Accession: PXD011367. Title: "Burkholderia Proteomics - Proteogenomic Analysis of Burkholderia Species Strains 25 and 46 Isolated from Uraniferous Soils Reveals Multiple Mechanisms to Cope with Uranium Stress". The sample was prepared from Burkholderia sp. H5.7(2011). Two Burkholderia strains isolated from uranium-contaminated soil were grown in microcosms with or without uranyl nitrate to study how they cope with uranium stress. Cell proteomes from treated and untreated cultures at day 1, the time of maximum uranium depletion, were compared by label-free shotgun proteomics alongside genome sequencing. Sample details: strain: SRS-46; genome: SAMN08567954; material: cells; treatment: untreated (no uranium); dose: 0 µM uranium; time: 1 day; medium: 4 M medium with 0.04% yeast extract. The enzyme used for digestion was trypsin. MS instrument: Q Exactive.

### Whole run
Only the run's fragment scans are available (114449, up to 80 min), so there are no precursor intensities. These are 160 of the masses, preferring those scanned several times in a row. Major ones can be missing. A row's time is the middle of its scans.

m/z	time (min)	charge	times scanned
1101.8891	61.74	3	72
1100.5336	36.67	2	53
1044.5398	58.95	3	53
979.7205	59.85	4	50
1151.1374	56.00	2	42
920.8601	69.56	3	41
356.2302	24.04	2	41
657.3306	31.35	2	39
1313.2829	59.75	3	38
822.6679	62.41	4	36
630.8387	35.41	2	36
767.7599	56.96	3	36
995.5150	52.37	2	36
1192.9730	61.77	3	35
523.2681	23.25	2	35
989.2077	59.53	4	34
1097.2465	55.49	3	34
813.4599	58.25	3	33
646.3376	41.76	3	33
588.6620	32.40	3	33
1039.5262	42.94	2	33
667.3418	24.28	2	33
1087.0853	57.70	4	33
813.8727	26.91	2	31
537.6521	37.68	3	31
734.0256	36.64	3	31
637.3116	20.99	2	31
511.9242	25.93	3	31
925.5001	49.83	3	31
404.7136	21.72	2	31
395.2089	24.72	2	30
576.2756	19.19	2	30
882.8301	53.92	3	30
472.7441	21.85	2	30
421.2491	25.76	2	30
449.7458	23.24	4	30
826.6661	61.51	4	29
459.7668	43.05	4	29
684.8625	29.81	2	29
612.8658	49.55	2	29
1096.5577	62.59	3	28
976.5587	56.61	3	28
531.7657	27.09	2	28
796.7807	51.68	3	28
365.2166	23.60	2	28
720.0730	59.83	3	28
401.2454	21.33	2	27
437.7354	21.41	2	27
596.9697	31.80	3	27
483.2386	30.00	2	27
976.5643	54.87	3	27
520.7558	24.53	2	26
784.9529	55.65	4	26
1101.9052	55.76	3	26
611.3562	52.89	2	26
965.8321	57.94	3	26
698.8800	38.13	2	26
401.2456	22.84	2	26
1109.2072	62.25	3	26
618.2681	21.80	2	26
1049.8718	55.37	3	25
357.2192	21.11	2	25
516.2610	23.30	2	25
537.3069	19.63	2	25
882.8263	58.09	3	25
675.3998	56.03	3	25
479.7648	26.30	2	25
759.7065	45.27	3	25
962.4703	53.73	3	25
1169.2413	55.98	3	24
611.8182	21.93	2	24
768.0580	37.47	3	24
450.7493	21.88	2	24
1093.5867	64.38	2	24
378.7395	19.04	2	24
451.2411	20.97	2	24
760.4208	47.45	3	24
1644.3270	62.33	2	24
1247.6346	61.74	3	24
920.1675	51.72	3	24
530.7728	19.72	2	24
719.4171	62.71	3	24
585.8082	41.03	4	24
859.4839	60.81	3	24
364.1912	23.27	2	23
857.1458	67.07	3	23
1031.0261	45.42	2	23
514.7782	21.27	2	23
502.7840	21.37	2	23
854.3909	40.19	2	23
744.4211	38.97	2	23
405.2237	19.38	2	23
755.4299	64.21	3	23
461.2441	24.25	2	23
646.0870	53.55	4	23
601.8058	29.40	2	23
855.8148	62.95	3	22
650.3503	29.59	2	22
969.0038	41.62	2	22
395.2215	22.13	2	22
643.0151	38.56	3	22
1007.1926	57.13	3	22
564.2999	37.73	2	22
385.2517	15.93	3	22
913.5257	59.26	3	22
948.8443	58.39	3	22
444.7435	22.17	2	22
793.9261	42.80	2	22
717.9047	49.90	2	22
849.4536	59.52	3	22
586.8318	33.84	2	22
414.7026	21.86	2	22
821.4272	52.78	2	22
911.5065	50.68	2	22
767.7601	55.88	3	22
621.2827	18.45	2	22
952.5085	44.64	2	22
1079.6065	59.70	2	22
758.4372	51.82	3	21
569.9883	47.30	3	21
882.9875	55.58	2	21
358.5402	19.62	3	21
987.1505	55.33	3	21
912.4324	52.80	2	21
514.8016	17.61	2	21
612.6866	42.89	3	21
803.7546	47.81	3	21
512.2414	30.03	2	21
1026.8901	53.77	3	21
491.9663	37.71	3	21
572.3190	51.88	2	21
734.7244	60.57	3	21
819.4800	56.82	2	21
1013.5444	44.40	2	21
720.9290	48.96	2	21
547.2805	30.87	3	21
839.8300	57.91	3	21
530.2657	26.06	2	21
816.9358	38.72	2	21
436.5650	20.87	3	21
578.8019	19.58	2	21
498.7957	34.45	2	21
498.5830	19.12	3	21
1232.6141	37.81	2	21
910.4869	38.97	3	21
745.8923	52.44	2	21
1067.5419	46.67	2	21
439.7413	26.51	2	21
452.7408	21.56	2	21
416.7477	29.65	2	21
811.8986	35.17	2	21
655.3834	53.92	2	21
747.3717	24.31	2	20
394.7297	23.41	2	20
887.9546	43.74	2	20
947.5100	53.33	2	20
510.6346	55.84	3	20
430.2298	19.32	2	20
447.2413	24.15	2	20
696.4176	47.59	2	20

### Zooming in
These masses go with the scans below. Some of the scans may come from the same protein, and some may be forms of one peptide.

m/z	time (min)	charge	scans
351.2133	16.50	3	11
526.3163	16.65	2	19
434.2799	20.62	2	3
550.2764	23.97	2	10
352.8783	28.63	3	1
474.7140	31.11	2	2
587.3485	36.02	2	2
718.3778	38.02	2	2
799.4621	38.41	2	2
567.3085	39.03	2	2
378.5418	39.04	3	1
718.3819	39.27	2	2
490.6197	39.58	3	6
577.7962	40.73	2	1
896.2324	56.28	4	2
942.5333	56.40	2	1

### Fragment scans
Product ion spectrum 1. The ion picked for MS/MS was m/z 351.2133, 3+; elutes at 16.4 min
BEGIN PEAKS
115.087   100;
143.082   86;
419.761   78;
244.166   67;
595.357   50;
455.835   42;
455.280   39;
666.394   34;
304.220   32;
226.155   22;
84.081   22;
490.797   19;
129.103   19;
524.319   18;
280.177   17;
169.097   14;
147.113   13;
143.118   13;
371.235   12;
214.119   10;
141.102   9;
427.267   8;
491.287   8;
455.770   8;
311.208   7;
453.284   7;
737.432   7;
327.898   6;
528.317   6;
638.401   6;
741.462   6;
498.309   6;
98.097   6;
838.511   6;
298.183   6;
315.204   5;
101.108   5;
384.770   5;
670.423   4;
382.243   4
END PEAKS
Proposed peptides:
- AAAAPRKPAAK (confidence 0.80)
- AAAPARKPAAK (confidence 0.05)
The peaks leave doubt about the order of one residue pair.
From: Alginate biosynthesis protein AlgP (CO711_06890, A0ABM6NRD5, Burkholderia cepacia), if the peptide is right
Peak identities for the leading candidate:
BEGIN PEAKS
115.087   100 [a2];
143.082   86 [b2];
419.761   78 [y8^2];
244.166   67 [unassigned];
595.357   50 [unassigned];
455.835   42 [unassigned];
455.280   39 [y9^2];
666.394   34 [b7];
304.220   32 [unassigned];
226.155   22 [unassigned];
84.081   22 [unassigned];
490.797   19 [y10^2];
129.103   19 [unassigned];
524.319   18 [unassigned];
280.177   17 [y8^3];
169.097   14 [unassigned];
147.113   13 [y1];
143.118   13 [unassigned];
371.235   12 [unassigned];
214.119   10 [b3];
141.102   9 [unassigned];
427.267   8 [unassigned];
491.287   8 [unassigned];
455.770   8 [unassigned];
311.208   7 [unassigned];
453.284   7 [unassigned];
737.432   7 [unassigned];
327.898   6 [unassigned];
528.317   6 [unassigned];
638.401   6 [a7];
741.462   6 [unassigned];
498.309   6 [unassigned];
98.097   6 [unassigned];
838.511   6 [y8];
298.183   6 [unassigned];
315.204   5 [unassigned];
101.108   5 [unassigned];
384.770   5 [unassigned];
670.423   4 [y6];
382.243   4 [unassigned]
END PEAKS

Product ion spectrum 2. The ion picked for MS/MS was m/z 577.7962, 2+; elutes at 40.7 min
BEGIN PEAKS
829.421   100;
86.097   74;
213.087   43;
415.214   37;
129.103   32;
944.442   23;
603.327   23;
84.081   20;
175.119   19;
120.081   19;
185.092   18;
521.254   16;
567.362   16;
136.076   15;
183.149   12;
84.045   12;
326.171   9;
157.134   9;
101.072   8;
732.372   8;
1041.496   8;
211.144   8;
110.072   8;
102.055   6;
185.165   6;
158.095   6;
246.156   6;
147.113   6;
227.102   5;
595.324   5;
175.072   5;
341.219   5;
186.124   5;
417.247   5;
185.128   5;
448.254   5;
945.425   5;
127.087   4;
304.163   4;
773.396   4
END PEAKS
Proposed peptides:
- LPDPEWLER (confidence 0.99)
From: p-aminobenzoate N-oxygenase AurF family protein (NCTC10661_06435, A0AAE8NKR0, Burkholderia cepacia)
Peak identities:
BEGIN PEAKS
829.421   100 [y6];
86.097   74 [immonium L/I];
213.087   43 [internal-PD];
415.214   37 [y6^2];
129.103   32 [unassigned];
944.442   23 [y7];
603.327   23 [y4];
84.081   20 [unassigned];
175.119   19 [y1];
120.081   19 [unassigned];
185.092   18 [internal-PD-28];
521.254   16 [y8^2];
567.362   16 [unassigned];
136.076   15 [unassigned];
183.149   12 [a2];
84.045   12 [immonium E-18];
326.171   9 [b3];
157.134   9 [unassigned];
101.072   8 [unassigned];
732.372   8 [y5];
1041.496   8 [y8];
211.144   8 [b2];
110.072   8 [unassigned];
102.055   6 [immonium E];
185.165   6 [unassigned];
158.095   6 [y1-17];
246.156   6 [unassigned];
147.113   6 [unassigned];
227.102   5 [internal-PE];
595.324   5 [unassigned];
175.072   5 [unassigned];
341.219   5 [unassigned];
186.124   5 [unassigned];
417.247   5 [y3];
185.128   5 [unassigned];
448.254   5 [unassigned];
945.425   5 [unassigned];
127.087   4 [unassigned];
304.163   4 [y2];
773.396   4 [unassigned]
END PEAKS

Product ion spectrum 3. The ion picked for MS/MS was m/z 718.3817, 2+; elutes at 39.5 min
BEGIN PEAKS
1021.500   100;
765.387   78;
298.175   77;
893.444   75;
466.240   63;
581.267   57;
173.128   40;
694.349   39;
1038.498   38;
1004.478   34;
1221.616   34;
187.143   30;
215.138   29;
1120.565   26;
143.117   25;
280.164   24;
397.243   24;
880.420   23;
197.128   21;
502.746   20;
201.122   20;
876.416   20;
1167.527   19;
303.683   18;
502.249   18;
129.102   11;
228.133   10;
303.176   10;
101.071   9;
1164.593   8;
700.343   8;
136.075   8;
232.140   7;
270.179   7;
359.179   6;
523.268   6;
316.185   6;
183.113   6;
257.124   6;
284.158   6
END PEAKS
Proposed peptides: no peptide assigned

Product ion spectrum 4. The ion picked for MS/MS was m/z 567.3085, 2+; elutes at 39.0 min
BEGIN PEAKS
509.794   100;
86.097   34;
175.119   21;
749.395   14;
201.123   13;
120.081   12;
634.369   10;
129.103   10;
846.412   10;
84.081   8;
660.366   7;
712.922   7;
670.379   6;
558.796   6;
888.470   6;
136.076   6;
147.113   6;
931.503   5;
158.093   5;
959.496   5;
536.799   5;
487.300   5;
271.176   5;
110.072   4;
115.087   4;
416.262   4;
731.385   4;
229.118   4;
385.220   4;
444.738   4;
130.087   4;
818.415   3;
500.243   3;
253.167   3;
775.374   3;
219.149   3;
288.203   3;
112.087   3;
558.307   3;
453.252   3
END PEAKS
Proposed peptides:
- DLRDFAGALR (confidence 0.99)
From: Indole-3-glycerol phosphate synthase (trpC, A0AB73FWW5, Burkholderia ubonensis)
Peak identities:
BEGIN PEAKS
509.794   100 [y9^2];
86.097   34 [immonium L/I];
175.119   21 [y1];
749.395   14 [y7];
201.123   13 [a2];
120.081   12 [immonium F];
634.369   10 [y6];
129.103   10 [unassigned];
846.412   10 [b8];
84.081   8 [unassigned];
660.366   7 [unassigned];
712.922   7 [unassigned];
670.379   6 [unassigned];
558.796   6 [precursor-17^2];
888.470   6 [y8-17];
136.076   6 [unassigned];
147.113   6 [unassigned];
931.503   5 [a9];
158.093   5 [y1-17];
959.496   5 [b9];
536.799   5 [unassigned];
487.300   5 [y5];
271.176   5 [y2-17];
110.072   4 [unassigned];
115.087   4 [unassigned];
416.262   4 [y4];
731.385   4 [y7-18];
229.118   4 [b2];
385.220   4 [b3];
444.738   4 [y8-17^2];
130.087   4 [unassigned];
818.415   3 [a8];
500.243   3 [b4];
253.167   3 [unassigned];
775.374   3 [b7];
219.149   3 [unassigned];
288.203   3 [y2];
112.087   3 [immonium R-17];
558.307   3 [precursor-18^2];
453.252   3 [y8^2]
END PEAKS

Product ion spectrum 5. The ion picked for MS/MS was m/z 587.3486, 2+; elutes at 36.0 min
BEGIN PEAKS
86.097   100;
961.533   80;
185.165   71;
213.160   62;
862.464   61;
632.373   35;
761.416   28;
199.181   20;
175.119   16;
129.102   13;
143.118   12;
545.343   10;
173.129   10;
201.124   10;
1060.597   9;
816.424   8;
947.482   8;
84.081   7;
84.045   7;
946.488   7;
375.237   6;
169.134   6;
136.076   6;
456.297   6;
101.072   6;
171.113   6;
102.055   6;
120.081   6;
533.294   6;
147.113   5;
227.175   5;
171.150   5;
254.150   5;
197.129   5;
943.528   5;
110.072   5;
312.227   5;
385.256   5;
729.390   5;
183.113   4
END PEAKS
Proposed peptides:
- IVVTESGILSR (confidence 0.99)
From: Indole-3-glycerol phosphate synthase (trpC, A0AB73FWW5, Burkholderia ubonensis)
Peak identities:
BEGIN PEAKS
86.097   100 [immonium L/I];
961.533   80 [y9];
185.165   71 [a2];
213.160   62 [b2];
862.464   61 [y8];
632.373   35 [y6];
761.416   28 [y7];
199.181   20 [internal-IL-28];
175.119   16 [y1];
129.102   13 [unassigned];
143.118   12 [unassigned];
545.343   10 [y5];
173.129   10 [internal-VT-28];
201.124   10 [internal-VT];
1060.597   9 [y10];
816.424   8 [unassigned];
947.482   8 [unassigned];
84.081   7 [unassigned];
84.045   7 [immonium E-18];
946.488   7 [unassigned];
375.237   6 [y3];
169.134   6 [unassigned];
136.076   6 [unassigned];
456.297   6 [unassigned];
101.072   6 [unassigned];
171.113   6 [unassigned];
102.055   6 [immonium E];
120.081   6 [unassigned];
533.294   6 [unassigned];
147.113   5 [unassigned];
227.175   5 [internal-IL];
171.150   5 [unassigned];
254.150   5 [unassigned];
197.129   5 [unassigned];
943.528   5 [y9-18];
110.072   5 [unassigned];
312.227   5 [b3];
385.256   5 [unassigned];
729.390   5 [unassigned];
183.113   4 [internal-VT-18]
END PEAKS
Apparently also in the isolation window: GLTVGQQLM(ox)SGSEAPIR [z=3] - b2 171.113, y3 385.256, y4 456.297, y7 729.390, y8 816.424

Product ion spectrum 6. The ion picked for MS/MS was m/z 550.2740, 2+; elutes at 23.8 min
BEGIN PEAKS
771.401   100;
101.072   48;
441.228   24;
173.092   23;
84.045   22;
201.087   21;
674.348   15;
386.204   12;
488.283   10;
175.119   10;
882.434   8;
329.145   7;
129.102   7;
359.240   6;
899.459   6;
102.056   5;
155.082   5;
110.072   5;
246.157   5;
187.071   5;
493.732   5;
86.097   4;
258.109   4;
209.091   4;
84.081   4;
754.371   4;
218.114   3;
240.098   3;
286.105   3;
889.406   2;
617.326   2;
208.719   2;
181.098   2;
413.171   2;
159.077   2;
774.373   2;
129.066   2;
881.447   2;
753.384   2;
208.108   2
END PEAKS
Proposed peptides:
- AEQPGEELAR (confidence 0.99)
From: Indole-3-glycerol phosphate synthase (trpC, A0AB73FWW5, Burkholderia ubonensis)
Peak identities:
BEGIN PEAKS
771.401   100 [y7];
101.072   48 [immonium Q];
441.228   24 [y8-18^2];
173.092   23 [a2];
84.045   22 [immonium E-18];
201.087   21 [b2];
674.348   15 [y6];
386.204   12 [y7^2];
488.283   10 [y4];
175.119   10 [y1];
882.434   8 [y8-17];
329.145   7 [b3];
129.102   7 [unassigned];
359.240   6 [y3];
899.459   6 [y8];
102.056   5 [immonium E];
155.082   5 [internal-PG];
110.072   5 [unassigned];
246.157   5 [y2];
187.071   5 [internal-GE];
493.732   5 [unassigned];
86.097   4 [immonium L/I];
258.109   4 [internal-EQ];
209.091   4 [unassigned];
84.081   4 [unassigned];
754.371   4 [y7-17];
218.114   3 [unassigned];
240.098   3 [internal-EQ-18];
286.105   3 [unassigned];
889.406   2 [unassigned];
617.326   2 [y5];
208.719   2 [unassigned];
181.098   2 [unassigned];
413.171   2 [internal-PGEE];
159.077   2 [internal-GE-28];
774.373   2 [unassigned];
129.066   2 [unassigned];
881.447   2 [y8-18];
753.384   2 [y7-18];
208.108   2 [unassigned]
END PEAKS

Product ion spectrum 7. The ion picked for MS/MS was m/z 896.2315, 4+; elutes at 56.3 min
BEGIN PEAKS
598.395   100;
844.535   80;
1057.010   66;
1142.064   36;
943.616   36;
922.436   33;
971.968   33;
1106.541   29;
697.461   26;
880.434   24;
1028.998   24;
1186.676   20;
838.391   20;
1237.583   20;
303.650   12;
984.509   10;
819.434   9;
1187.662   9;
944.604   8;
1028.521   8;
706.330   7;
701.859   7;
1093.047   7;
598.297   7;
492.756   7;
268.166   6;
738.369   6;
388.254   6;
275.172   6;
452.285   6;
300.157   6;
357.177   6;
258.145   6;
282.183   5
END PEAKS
Proposed peptides:
- DAIYHSTYTGKPPDEPAVLGVALNEVFVPLLQK (confidence 0.50)
- DALYHSTYTGKPPDEPAVLGVALNEVFVPLLQK (confidence 0.50)
The sequence fits with Ile and with Leu.
From: 3-octaprenyl-4-hydroxybenzoate carboxy-lyase (ubiD, A0AAQ0JK57, Burkholderia cepacia)
Peak identities for the leading candidate:
BEGIN PEAKS
598.395   100 [y5];
844.535   80 [y7];
1057.010   66 [b20^2];
1142.064   36 [b22^2];
943.616   36 [y8];
922.436   33 [b17^2];
971.968   33 [b18^2];
1106.541   29 [b21^2];
697.461   26 [y6];
880.434   24 [b25^3];
1028.998   24 [unassigned];
1186.676   20 [y10];
838.391   20 [b15^2];
1237.583   20 [b11];
303.650   12 [unassigned];
984.509   10 [unassigned];
819.434   9 [unassigned];
1187.662   9 [unassigned];
944.604   8 [unassigned];
1028.521   8 [b19^2];
706.330   7 [unassigned];
701.859   7 [unassigned];
1093.047   7 [unassigned];
598.297   7 [unassigned];
492.756   7 [unassigned];
268.166   6 [internal-PAV];
738.369   6 [unassigned];
388.254   6 [y3];
275.172   6 [y2];
452.285   6 [internal-PLLQ];
300.157   6 [b3];
357.177   6 [internal-LNE];
258.145   6 [y2-17];
282.183   5 [unassigned]
END PEAKS

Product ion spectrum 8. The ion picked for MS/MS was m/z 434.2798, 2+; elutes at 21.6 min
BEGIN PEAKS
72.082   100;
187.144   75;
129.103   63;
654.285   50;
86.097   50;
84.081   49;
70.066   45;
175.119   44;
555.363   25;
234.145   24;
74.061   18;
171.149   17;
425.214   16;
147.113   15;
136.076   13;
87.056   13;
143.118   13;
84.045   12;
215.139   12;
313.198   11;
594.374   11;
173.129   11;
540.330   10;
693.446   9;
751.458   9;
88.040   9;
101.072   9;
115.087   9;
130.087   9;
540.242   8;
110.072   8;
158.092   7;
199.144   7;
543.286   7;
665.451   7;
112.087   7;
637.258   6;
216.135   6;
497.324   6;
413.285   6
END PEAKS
Proposed peptides:
- VGRPALVR (confidence 0.35)
From: DeoR/GlpR transcriptional regulator (C5615_17425, A0A081V1K9, Burkholderia cepacia), if the peptide is right
Peak identities:
BEGIN PEAKS
72.082   100 [immonium V];
187.144   75 [unassigned];
129.103   63 [a2];
654.285   50 [unassigned];
86.097   50 [immonium L/I];
84.081   49 [unassigned];
70.066   45 [immonium P];
175.119   44 [y1];
555.363   25 [y5];
234.145   24 [unassigned];
74.061   18 [unassigned];
171.149   17 [unassigned];
425.214   16 [unassigned];
147.113   15 [unassigned];
136.076   13 [unassigned];
87.056   13 [unassigned];
143.118   13 [unassigned];
84.045   12 [unassigned];
215.139   12 [unassigned];
313.198   11 [b3];
594.374   11 [b6];
173.129   11 [unassigned];
540.330   10 [unassigned];
693.446   9 [b7];
751.458   9 [y7-17];
88.040   9 [unassigned];
101.072   9 [unassigned];
115.087   9 [unassigned];
130.087   9 [unassigned];
540.242   8 [unassigned];
110.072   8 [unassigned];
158.092   7 [y1-17];
199.144   7 [unassigned];
543.286   7 [unassigned];
665.451   7 [a7];
112.087   7 [immonium R-17];
637.258   6 [unassigned];
216.135   6 [unassigned];
497.324   6 [unassigned];
413.285   6 [unassigned]
END PEAKS

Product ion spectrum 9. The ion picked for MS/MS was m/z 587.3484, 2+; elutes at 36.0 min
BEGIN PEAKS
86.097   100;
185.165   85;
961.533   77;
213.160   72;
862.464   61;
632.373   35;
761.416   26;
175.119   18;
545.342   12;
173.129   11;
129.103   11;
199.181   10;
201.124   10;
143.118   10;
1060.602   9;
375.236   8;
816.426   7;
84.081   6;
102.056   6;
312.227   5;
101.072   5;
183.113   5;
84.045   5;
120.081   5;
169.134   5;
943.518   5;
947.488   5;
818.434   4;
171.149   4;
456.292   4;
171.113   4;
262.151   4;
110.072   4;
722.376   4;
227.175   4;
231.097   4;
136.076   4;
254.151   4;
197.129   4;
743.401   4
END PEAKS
The same precursor as scan 5 and at about the same time. Recurring here: scan 5's y1, y3, y5, y6, y7, y8, y9 and y10.
Proposed peptides:
- IVVTESGILSR (confidence 0.99)
From: Indole-3-glycerol phosphate synthase (trpC, A0AB73FWW5, Burkholderia ubonensis)
Peak identities:
BEGIN PEAKS
86.097   100 [immonium L/I];
185.165   85 [a2];
961.533   77 [y9];
213.160   72 [b2];
862.464   61 [y8];
632.373   35 [y6];
761.416   26 [y7];
175.119   18 [y1];
545.342   12 [y5];
173.129   11 [internal-VT-28];
129.103   11 [unassigned];
199.181   10 [internal-IL-28];
201.124   10 [internal-VT];
143.118   10 [internal-GI-28];
1060.602   9 [y10];
375.236   8 [y3];
816.426   7 [unassigned];
84.081   6 [unassigned];
102.056   6 [immonium E];
312.227   5 [b3];
101.072   5 [unassigned];
183.113   5 [internal-VT-18];
84.045   5 [immonium E-18];
120.081   5 [unassigned];
169.134   5 [unassigned];
943.518   5 [y9-18];
947.488   5 [unassigned];
818.434   4 [unassigned];
171.149   4 [unassigned];
456.292   4 [unassigned];
171.113   4 [internal-GI];
262.151   4 [y2];
110.072   4 [unassigned];
722.376   4 [unassigned];
227.175   4 [internal-IL];
231.097   4 [internal-TE];
136.076   4 [unassigned];
254.151   4 [unassigned];
197.129   4 [unassigned];
743.401   4 [y7-18]
END PEAKS

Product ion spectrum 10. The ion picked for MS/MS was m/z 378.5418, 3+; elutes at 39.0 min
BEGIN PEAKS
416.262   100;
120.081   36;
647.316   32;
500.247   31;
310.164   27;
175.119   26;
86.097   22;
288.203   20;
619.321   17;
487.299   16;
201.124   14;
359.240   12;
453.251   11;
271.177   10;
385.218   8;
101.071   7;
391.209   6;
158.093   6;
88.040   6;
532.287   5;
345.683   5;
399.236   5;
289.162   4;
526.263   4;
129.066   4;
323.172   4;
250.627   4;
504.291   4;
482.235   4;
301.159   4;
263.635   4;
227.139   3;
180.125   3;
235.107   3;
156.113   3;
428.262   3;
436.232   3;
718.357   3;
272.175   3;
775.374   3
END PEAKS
The same neutral mass as scan 4, at another charge and at about the same time. Shared peaks include scan 4's b3, b4, b7, y1, y2, y4, y5 and y8^2.
Proposed peptides:
- DLRDFAGALR (confidence 0.99)
From: Indole-3-glycerol phosphate synthase (trpC, A0AB73FWW5, Burkholderia ubonensis)
Peak identities:
BEGIN PEAKS
416.262   100 [y4];
120.081   36 [immonium F];
647.316   32 [b5];
500.247   31 [b4];
310.164   27 [unassigned];
175.119   26 [y1];
86.097   22 [immonium L/I];
288.203   20 [y2];
619.321   17 [a5];
487.299   16 [y5];
201.124   14 [a2];
359.240   12 [y3];
453.251   11 [y8^2];
271.177   10 [y2-17];
385.218   8 [b3];
101.071   7 [internal-AG-28];
391.209   6 [unassigned];
158.093   6 [y1-17];
88.040   6 [a1];
532.287   5 [internal-LRDF];
345.683   5 [unassigned];
399.236   5 [y4-17];
289.162   4 [unassigned];
526.263   4 [unassigned];
129.066   4 [internal-AG];
323.172   4 [unassigned];
250.627   4 [b4^2];
504.291   4 [unassigned];
482.235   4 [b4-18];
301.159   4 [unassigned];
263.635   4 [unassigned];
227.139   3 [unassigned];
180.125   3 [y3^2];
235.107   3 [unassigned];
156.113   3 [unassigned];
428.262   3 [unassigned];
436.232   3 [unassigned];
718.357   3 [b6];
272.175   3 [unassigned];
775.374   3 [b7]
END PEAKS

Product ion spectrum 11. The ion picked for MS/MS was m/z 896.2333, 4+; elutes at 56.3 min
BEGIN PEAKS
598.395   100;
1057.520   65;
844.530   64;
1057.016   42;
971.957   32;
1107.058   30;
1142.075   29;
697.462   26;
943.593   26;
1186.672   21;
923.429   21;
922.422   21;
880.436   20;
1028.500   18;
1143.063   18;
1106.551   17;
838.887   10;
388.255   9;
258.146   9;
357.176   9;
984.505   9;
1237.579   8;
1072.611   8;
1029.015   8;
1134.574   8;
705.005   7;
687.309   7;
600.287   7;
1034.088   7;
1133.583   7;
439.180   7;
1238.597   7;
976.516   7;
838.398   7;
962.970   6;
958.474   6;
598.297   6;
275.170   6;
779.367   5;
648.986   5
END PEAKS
Proposed peptides:
- DAIYHSTYTGKPPDEPAVLGVALNEVFVPLLQK (confidence 0.50)
- DALYHSTYTGKPPDEPAVLGVALNEVFVPLLQK (confidence 0.50)
The sequence fits with Ile and with Leu.
From: 3-octaprenyl-4-hydroxybenzoate carboxy-lyase (ubiD, A0AAQ0JK57, Burkholderia cepacia)
Peak identities for the leading candidate:
BEGIN PEAKS
598.395   100 [y5];
1057.520   65 [b20^2 M+1];
844.530   64 [y7];
1057.016   42 [b20^2];
971.957   32 [b18^2];
1107.058   30 [b21^2 M+1];
1142.075   29 [b22^2];
697.462   26 [y6];
943.593   26 [y8];
1186.672   21 [y10];
923.429   21 [unassigned];
922.422   21 [b17^2];
880.436   20 [b25^3];
1028.500   18 [b19^2];
1143.063   18 [unassigned];
1106.551   17 [b21^2];
838.887   10 [unassigned];
388.255   9 [y3];
258.146   9 [y2-17];
357.176   9 [internal-LNE];
984.505   9 [unassigned];
1237.579   8 [b11];
1072.611   8 [unassigned];
1029.015   8 [unassigned];
1134.574   8 [unassigned];
705.005   7 [b20^3];
687.309   7 [b6];
600.287   7 [b5];
1034.088   7 [unassigned];
1133.583   7 [unassigned];
439.180   7 [internal-PPDE];
1238.597   7 [unassigned];
976.516   7 [unassigned];
838.398   7 [b15^2];
962.970   6 [b18-18^2];
958.474   6 [unassigned];
598.297   6 [unassigned];
275.170   6 [y2];
779.367   5 [unassigned];
648.986   5 [unassigned]
END PEAKS

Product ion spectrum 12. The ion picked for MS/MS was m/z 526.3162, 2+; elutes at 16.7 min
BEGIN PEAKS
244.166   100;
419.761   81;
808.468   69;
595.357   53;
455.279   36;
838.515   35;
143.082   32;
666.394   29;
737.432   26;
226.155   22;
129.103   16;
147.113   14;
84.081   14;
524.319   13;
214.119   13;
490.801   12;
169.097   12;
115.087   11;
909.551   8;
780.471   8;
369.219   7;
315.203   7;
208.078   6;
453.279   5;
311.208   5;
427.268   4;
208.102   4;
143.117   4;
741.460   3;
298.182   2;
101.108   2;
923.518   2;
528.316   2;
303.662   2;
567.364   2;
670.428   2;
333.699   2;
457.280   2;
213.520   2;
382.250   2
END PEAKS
Proposed peptides:
- AAAAPRKPAAK (confidence 0.60)
- AAAAPRKAPAK (confidence 0.30)
The peaks leave doubt about the order of one residue pair.
From: Alginate biosynthesis protein AlgP (CO711_06890, A0ABM6NRD5, Burkholderia cepacia), if the peptide is right
Peak identities for the leading candidate:
BEGIN PEAKS
244.166   100 [unassigned];
419.761   81 [y8^2];
808.468   69 [unassigned];
595.357   53 [unassigned];
455.279   36 [y9^2];
838.515   35 [y8];
143.082   32 [b2];
666.394   29 [b7];
737.432   26 [unassigned];
226.155   22 [unassigned];
129.103   16 [unassigned];
147.113   14 [y1];
84.081   14 [unassigned];
524.319   13 [unassigned];
214.119   13 [b3];
490.801   12 [y10^2];
169.097   12 [unassigned];
115.087   11 [a2];
909.551   8 [y9];
780.471   8 [unassigned];
369.219   7 [unassigned];
315.203   7 [unassigned];
208.078   6 [unassigned];
453.279   5 [unassigned];
311.208   5 [unassigned];
427.268   4 [unassigned];
208.102   4 [unassigned];
143.117   4 [unassigned];
741.460   3 [unassigned];
298.182   2 [unassigned];
101.108   2 [unassigned];
923.518   2 [unassigned];
528.316   2 [unassigned];
303.662   2 [unassigned];
567.364   2 [unassigned];
670.428   2 [y6];
333.699   2 [b7^2];
457.280   2 [unassigned];
213.520   2 [unassigned];
382.250   2 [internal-PRK]
END PEAKS

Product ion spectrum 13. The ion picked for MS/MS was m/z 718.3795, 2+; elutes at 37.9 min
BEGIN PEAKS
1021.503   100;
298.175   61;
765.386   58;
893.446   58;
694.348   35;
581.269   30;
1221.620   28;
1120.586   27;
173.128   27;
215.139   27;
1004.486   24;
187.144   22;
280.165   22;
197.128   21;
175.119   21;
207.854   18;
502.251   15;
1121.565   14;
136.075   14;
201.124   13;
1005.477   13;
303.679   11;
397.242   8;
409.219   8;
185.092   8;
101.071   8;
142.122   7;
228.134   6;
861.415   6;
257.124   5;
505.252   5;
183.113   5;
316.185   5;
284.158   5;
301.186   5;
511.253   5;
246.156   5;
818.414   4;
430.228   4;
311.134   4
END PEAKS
Proposed peptides:
- ITTVQQAID(cam)YAR (confidence 0.90)
From: Acyl carrier protein (acpP, A0A081VCJ3, Burkholderia cepacia)
Peak identities:
BEGIN PEAKS
1021.503   100 [y8];
298.175   61 [b3-18];
765.386   58 [y6];
893.446   58 [y7];
694.348   35 [y5];
581.269   30 [y4];
1221.620   28 [y10];
1120.586   27 [unassigned];
173.128   27 [internal-TV-28];
215.139   27 [b2];
1004.486   24 [y8-17];
187.144   22 [a2];
280.165   22 [unassigned];
197.128   21 [b2-18];
175.119   21 [y1];
207.854   18 [unassigned];
502.251   15 [y8-18^2];
1121.565   14 [unassigned];
136.075   14 [immonium Y];
201.124   13 [internal-TV];
1005.477   13 [unassigned];
303.679   11 [unassigned];
397.242   8 [b4-18];
409.219   8 [y3];
185.092   8 [unassigned];
101.071   8 [immonium Q];
142.122   7 [unassigned];
228.134   6 [internal-VQ];
861.415   6 [unassigned];
257.124   5 [internal-QQ];
505.252   5 [unassigned];
183.113   5 [internal-TV-18];
316.185   5 [b3];
284.158   5 [unassigned];
301.186   5 [unassigned];
511.253   5 [y8^2];
246.156   5 [y2];
818.414   4 [unassigned];
430.228   4 [internal-TTVQ];
311.134   4 [unassigned]
END PEAKS

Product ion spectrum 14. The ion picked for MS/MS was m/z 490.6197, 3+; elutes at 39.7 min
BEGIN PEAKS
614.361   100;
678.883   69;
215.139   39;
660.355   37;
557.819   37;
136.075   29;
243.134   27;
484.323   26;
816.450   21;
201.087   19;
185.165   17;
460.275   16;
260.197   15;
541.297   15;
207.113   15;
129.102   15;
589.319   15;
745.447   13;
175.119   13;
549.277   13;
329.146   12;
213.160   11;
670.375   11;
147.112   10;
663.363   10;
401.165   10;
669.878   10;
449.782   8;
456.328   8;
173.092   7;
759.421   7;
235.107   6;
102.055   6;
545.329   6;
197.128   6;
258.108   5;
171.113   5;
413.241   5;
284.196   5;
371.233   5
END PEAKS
Proposed peptides:
- IVAEQLGVAEAEIK (confidence 0.90)
From: Acyl carrier protein (acpP, A0A081VCJ3, Burkholderia cepacia)
Peak identities:
BEGIN PEAKS
614.361   100 [unassigned];
678.883   69 [unassigned];
215.139   39 [unassigned];
660.355   37 [y6];
557.819   37 [unassigned];
136.075   29 [unassigned];
243.134   27 [unassigned];
484.323   26 [unassigned];
816.450   21 [y8];
201.087   19 [unassigned];
185.165   17 [a2];
460.275   16 [y4];
260.197   15 [y2];
541.297   15 [b5];
207.113   15 [unassigned];
129.102   15 [y1-18];
589.319   15 [y5];
745.447   13 [unassigned];
175.119   13 [unassigned];
549.277   13 [unassigned];
329.146   12 [internal-AEQ];
213.160   11 [b2];
670.375   11 [unassigned];
147.112   10 [y1];
663.363   10 [unassigned];
401.165   10 [internal-AEAE];
669.878   10 [unassigned];
449.782   8 [unassigned];
456.328   8 [unassigned];
173.092   7 [unassigned];
759.421   7 [y7];
235.107   6 [unassigned];
102.055   6 [immonium E];
545.329   6 [unassigned];
197.128   6 [unassigned];
258.108   5 [unassigned];
171.113   5 [unassigned];
413.241   5 [b4];
284.196   5 [b3];
371.233   5 [y3-18]
END PEAKS

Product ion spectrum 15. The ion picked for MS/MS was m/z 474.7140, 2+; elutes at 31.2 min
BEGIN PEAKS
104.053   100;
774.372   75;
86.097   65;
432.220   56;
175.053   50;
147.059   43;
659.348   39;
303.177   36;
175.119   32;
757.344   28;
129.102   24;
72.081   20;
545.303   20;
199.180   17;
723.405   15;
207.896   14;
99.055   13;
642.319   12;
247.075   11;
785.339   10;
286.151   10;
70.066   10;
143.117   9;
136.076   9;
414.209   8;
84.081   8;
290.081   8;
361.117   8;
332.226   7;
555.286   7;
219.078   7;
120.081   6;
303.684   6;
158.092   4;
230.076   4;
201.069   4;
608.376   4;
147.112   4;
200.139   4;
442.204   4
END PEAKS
Proposed peptides:
- (carb)-MDNIEQR (confidence 0.90)
From: Acyl carrier protein (acpP, A0A081VCJ3, Burkholderia cepacia)
Peak identities:
BEGIN PEAKS
104.053   100 [immonium M];
774.372   75 [y6];
86.097   65 [immonium L/I];
432.220   56 [y3];
175.053   50 [b1];
147.059   43 [a1];
659.348   39 [y5];
303.177   36 [y2];
175.119   32 [y1];
757.344   28 [y6-17];
129.102   24 [unassigned];
72.081   20 [unassigned];
545.303   20 [y4];
199.180   17 [unassigned];
723.405   15 [unassigned];
207.896   14 [unassigned];
99.055   13 [unassigned];
642.319   12 [y5-17];
247.075   11 [unassigned];
785.339   10 [unassigned];
286.151   10 [y2-17];
70.066   10 [unassigned];
143.117   9 [unassigned];
136.076   9 [unassigned];
414.209   8 [y3-18];
84.081   8 [unassigned];
290.081   8 [b2];
361.117   8 [unassigned];
332.226   7 [unassigned];
555.286   7 [unassigned];
219.078   7 [unassigned];
120.081   6 [unassigned];
303.684   6 [unassigned];
158.092   4 [y1-17];
230.076   4 [internal-DN];
201.069   4 [unassigned];
608.376   4 [unassigned];
147.112   4 [unassigned];
200.139   4 [unassigned];
442.204   4 [unassigned]
END PEAKS

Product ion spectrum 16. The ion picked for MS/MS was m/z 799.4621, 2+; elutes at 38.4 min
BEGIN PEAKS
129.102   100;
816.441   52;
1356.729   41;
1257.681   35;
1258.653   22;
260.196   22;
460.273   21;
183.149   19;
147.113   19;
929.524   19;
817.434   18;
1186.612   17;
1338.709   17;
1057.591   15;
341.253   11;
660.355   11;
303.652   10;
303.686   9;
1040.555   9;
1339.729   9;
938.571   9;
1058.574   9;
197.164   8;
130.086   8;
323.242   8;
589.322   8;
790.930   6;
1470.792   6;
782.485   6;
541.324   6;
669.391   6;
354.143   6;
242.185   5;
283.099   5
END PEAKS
Relative to scan 14, this peptide measures about 128.07 Da heavier. Recurring here: that scan's y1, y2, y4, y5, y6 and y8. Moved by the same mass: that scan's b4 to 541.324 (b5 here).
Proposed peptides:
- KIVAEQLGVAEAEIK (confidence 0.99)
From: Acyl carrier protein (acpP, A0A081VCJ3, Burkholderia cepacia)
Peak identities:
BEGIN PEAKS
129.102   100 [y1-18];
816.441   52 [y8];
1356.729   41 [y13];
1257.681   35 [y12];
1258.653   22 [unassigned];
260.196   22 [y2];
460.273   21 [y4];
183.149   19 [unassigned];
147.113   19 [y1];
929.524   19 [y9];
817.434   18 [unassigned];
1186.612   17 [y11];
1338.709   17 [b13];
1057.591   15 [y10];
341.253   11 [b3];
660.355   11 [y6];
303.652   10 [unassigned];
303.686   9 [unassigned];
1040.555   9 [y10-17];
1339.729   9 [y13-17];
938.571   9 [b9];
1058.574   9 [unassigned];
197.164   8 [unassigned];
130.086   8 [y1-17];
323.242   8 [b3-18];
589.322   8 [y5];
790.930   6 [unassigned];
1470.792   6 [unassigned];
782.485   6 [b7];
541.324   6 [b5];
669.391   6 [b6];
354.143   6 [unassigned];
242.185   5 [b2];
283.099   5 [unassigned]
END PEAKS

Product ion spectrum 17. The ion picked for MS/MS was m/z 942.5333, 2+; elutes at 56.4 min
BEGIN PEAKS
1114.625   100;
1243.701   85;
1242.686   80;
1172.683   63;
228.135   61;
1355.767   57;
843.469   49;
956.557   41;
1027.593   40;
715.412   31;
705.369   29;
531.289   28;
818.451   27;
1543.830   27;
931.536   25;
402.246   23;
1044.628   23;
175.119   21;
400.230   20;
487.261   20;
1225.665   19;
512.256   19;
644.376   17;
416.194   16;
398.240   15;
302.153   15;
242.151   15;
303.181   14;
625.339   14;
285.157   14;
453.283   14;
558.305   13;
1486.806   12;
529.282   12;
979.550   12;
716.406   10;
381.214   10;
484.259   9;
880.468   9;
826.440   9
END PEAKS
Proposed peptides:
- LNLGMLQSAIQALEVQR (confidence 0.90)
From: Alginate biosynthesis protein AlgP (CO711_06890, A0ABM6NRD5, Burkholderia cepacia)
Peak identities:
BEGIN PEAKS
1114.625   100 [y10];
1243.701   85 [unassigned];
1242.686   80 [y11];
1172.683   63 [unassigned];
228.135   61 [b2];
1355.767   57 [y12];
843.469   49 [y7];
956.557   41 [y8];
1027.593   40 [y9];
715.412   31 [y6];
705.369   29 [unassigned];
531.289   28 [y4];
818.451   27 [unassigned];
1543.830   27 [y14];
931.536   25 [unassigned];
402.246   23 [y3];
1044.628   23 [unassigned];
175.119   21 [y1];
400.230   20 [unassigned];
487.261   20 [unassigned];
1225.665   19 [y11-17];
512.256   19 [b5-17];
644.376   17 [y5];
416.194   16 [unassigned];
398.240   15 [b4];
302.153   15 [internal-LGM];
242.151   15 [internal-LQ];
303.181   14 [y2];
625.339   14 [b6-17];
285.157   14 [internal-NLG];
453.283   14 [unassigned];
558.305   13 [unassigned];
1486.806   12 [y13];
529.282   12 [b5];
979.550   12 [unassigned];
716.406   10 [unassigned];
381.214   10 [b4-17];
484.259   9 [unassigned];
880.468   9 [unassigned];
826.440   9 [y7-17]
END PEAKS

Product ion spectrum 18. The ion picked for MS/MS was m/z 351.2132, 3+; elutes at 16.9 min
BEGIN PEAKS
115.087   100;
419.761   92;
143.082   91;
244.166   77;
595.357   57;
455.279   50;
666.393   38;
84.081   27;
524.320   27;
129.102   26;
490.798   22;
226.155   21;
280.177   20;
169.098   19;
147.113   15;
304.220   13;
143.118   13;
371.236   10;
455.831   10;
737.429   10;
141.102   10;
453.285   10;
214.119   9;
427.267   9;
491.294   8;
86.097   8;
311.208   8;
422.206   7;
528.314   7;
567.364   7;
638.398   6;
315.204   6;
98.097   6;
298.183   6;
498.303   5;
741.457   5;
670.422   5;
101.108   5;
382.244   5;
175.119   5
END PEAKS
Proposed peptides:
- AAAAPRKPAAK (confidence 0.90)
From: Alginate biosynthesis protein AlgP (CO711_06890, A0ABM6NRD5, Burkholderia cepacia)
Peak identities:
BEGIN PEAKS
115.087   100 [a2];
419.761   92 [y8^2];
143.082   91 [b2];
244.166   77 [unassigned];
595.357   57 [unassigned];
455.279   50 [y9^2];
666.393   38 [b7];
84.081   27 [unassigned];
524.320   27 [unassigned];
129.102   26 [y1-18];
490.798   22 [y10^2];
226.155   21 [unassigned];
280.177   20 [y8^3];
169.098   19 [unassigned];
147.113   15 [y1];
304.220   13 [unassigned];
143.118   13 [unassigned];
371.236   10 [unassigned];
455.831   10 [unassigned];
737.429   10 [unassigned];
141.102   10 [unassigned];
453.285   10 [internal-APRK];
214.119   9 [b3];
427.267   9 [unassigned];
491.294   8 [unassigned];
86.097   8 [unassigned];
311.208   8 [unassigned];
422.206   7 [unassigned];
528.314   7 [unassigned];
567.364   7 [unassigned];
638.398   6 [a7];
315.204   6 [unassigned];
98.097   6 [unassigned];
298.183   6 [unassigned];
498.303   5 [unassigned];
741.457   5 [unassigned];
670.422   5 [y6];
101.108   5 [immonium K];
382.244   5 [unassigned];
175.119   5 [unassigned]
END PEAKS

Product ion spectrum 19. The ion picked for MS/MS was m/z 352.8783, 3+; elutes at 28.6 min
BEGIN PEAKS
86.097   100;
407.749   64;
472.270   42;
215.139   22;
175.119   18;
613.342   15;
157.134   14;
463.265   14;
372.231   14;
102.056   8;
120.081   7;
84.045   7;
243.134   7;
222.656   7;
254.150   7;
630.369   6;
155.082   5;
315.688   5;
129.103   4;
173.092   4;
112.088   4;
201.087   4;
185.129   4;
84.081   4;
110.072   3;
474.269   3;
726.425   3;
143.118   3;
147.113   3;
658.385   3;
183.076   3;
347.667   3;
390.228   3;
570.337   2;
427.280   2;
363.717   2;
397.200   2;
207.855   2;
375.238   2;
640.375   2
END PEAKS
Proposed peptides:
- LEALGELRR (confidence 0.95)
From: 3-octaprenyl-4-hydroxybenzoate carboxy-lyase (ubiD, A0AAQ0JK57, Burkholderia cepacia)
Peak identities:
BEGIN PEAKS
86.097   100 [immonium L/I];
407.749   64 [y7^2];
472.270   42 [y8^2];
215.139   22 [a2];
175.119   18 [y1];
613.342   15 [y5-17];
157.134   14 [internal-AL-28];
463.265   14 [y8-18^2];
372.231   14 [y6^2];
102.056   8 [immonium E];
120.081   7 [unassigned];
84.045   7 [immonium E-18];
243.134   7 [b2];
222.656   7 [y3^2];
254.150   7 [unassigned];
630.369   6 [y5];
155.082   5 [unassigned];
315.688   5 [y5^2];
129.103   4 [unassigned];
173.092   4 [internal-EA-28];
112.088   4 [immonium R-17];
201.087   4 [internal-EA];
185.129   4 [internal-AL];
84.081   4 [unassigned];
110.072   3 [unassigned];
474.269   3 [unassigned];
726.425   3 [y6-17];
143.118   3 [unassigned];
147.113   3 [unassigned];
658.385   3 [unassigned];
183.076   3 [internal-EA-18];
347.667   3 [unassigned];
390.228   3 [unassigned];
570.337   2 [unassigned];
427.280   2 [y3-17];
363.717   2 [y6-17^2];
397.200   2 [unassigned];
207.855   2 [unassigned];
375.238   2 [unassigned];
640.375   2 [unassigned]
END PEAKS

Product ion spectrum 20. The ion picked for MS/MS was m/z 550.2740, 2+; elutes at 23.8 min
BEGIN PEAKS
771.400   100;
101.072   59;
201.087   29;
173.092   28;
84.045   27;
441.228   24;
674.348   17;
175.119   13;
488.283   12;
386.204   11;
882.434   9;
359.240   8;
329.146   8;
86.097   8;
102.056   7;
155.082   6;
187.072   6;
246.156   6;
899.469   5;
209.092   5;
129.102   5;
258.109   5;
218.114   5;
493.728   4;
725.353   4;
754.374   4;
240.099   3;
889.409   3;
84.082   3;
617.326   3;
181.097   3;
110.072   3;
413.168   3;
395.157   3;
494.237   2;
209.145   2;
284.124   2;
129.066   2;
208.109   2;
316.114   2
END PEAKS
Same precursor as scan 6 and at about the same time. Recurring here: that scan's y1, y2, y3, y4, y5, y6, y7 and y7^2.
Proposed peptides:
- AEQPGEELAR (confidence 0.99)
From: Indole-3-glycerol phosphate synthase (trpC, A0AB73FWW5, Burkholderia ubonensis)
Peak identities:
BEGIN PEAKS
771.400   100 [y7];
101.072   59 [immonium Q];
201.087   29 [b2];
173.092   28 [a2];
84.045   27 [immonium E-18];
441.228   24 [y8-18^2];
674.348   17 [y6];
175.119   13 [y1];
488.283   12 [y4];
386.204   11 [y7^2];
882.434   9 [y8-17];
359.240   8 [y3];
329.146   8 [b3];
86.097   8 [immonium L/I];
102.056   7 [immonium E];
155.082   6 [internal-PG];
187.072   6 [internal-GE];
246.156   6 [y2];
899.469   5 [unassigned];
209.092   5 [unassigned];
129.102   5 [unassigned];
258.109   5 [internal-EQ];
218.114   5 [unassigned];
493.728   4 [unassigned];
725.353   4 [unassigned];
754.374   4 [y7-17];
240.099   3 [internal-EQ-18];
889.409   3 [unassigned];
84.082   3 [unassigned];
617.326   3 [y5];
181.097   3 [unassigned];
110.072   3 [unassigned];
413.168   3 [internal-PGEE];
395.157   3 [unassigned];
494.237   2 [unassigned];
209.145   2 [unassigned];
284.124   2 [internal-PGE];
129.066   2 [unassigned];
208.109   2 [unassigned];
316.114   2 [internal-GEE]
END PEAKS

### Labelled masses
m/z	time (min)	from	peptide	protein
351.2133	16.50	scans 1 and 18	AAAAPRKPAAK	Alginate biosynthesis protein AlgP (A0ABM6NRD5)
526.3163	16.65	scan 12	AAAAPRKPAAK (uncertain)	Alginate biosynthesis protein AlgP (A0ABM6NRD5), if the peptide is right
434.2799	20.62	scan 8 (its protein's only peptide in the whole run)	VGRPALVR (only a guess)	DeoR/GlpR transcriptional regulator (A0A081V1K9), if the peptide is right (rests on one peptide)
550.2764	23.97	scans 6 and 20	AEQPGEELAR	trpC
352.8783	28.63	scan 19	LEALGELRR	ubiD
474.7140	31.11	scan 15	(carb)-MDNIEQR	acpP
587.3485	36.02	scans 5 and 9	IVVTESGILSR	trpC
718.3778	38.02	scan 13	ITTVQQAID(cam)YAR	acpP
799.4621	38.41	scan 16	KIVAEQLGVAEAEIK	acpP
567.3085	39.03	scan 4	DLRDFAGALR	trpC
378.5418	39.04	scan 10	DLRDFAGALR	trpC
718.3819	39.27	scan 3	unassigned	-
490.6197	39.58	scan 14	IVAEQLGVAEAEIK	acpP
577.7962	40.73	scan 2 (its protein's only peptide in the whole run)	LPDPEWLER	p-aminobenzoate N-oxygenase AurF family protein (A0AAE8NKR0) (rests on one peptide)
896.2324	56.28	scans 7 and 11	DAIYHSTYTGKPPDEPAVLGVALNEVFVPLLQK (I or L uncertain)	ubiD
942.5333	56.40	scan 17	LNLGMLQSAIQALEVQR	Alginate biosynthesis protein AlgP (A0ABM6NRD5)

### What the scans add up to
- Scans 4, 5, 6, 9, 10 and 20: 3 peptides of Indole-3-glycerol phosphate synthase (trpC, A0AB73FWW5, Burkholderia ubonensis). These scans cover residues 36-45, 213-223 and 246-255 of its 258 residues.
- Scans 7, 11 and 19: 2 peptides of 3-octaprenyl-4-hydroxybenzoate carboxy-lyase (ubiD, A0AAQ0JK57, Burkholderia cepacia). These scans cover residues 13-21 and 342-374 of its 518 residues.
- Scans 13, 14, 15 and 16: 4 peptides of Acyl carrier protein (acpP, A0A081VCJ3, Burkholderia cepacia). These scans cover residues 1-7, 10-24 and 63-74 of its 79 residues.
- Scans 17 and 18: 2 peptides of Alginate biosynthesis protein AlgP (CO711_06890, A0ABM6NRD5, Burkholderia cepacia). These scans cover residues 84-100 and 215-225 of its 261 residues. Scans 1 and 12 may belong here too.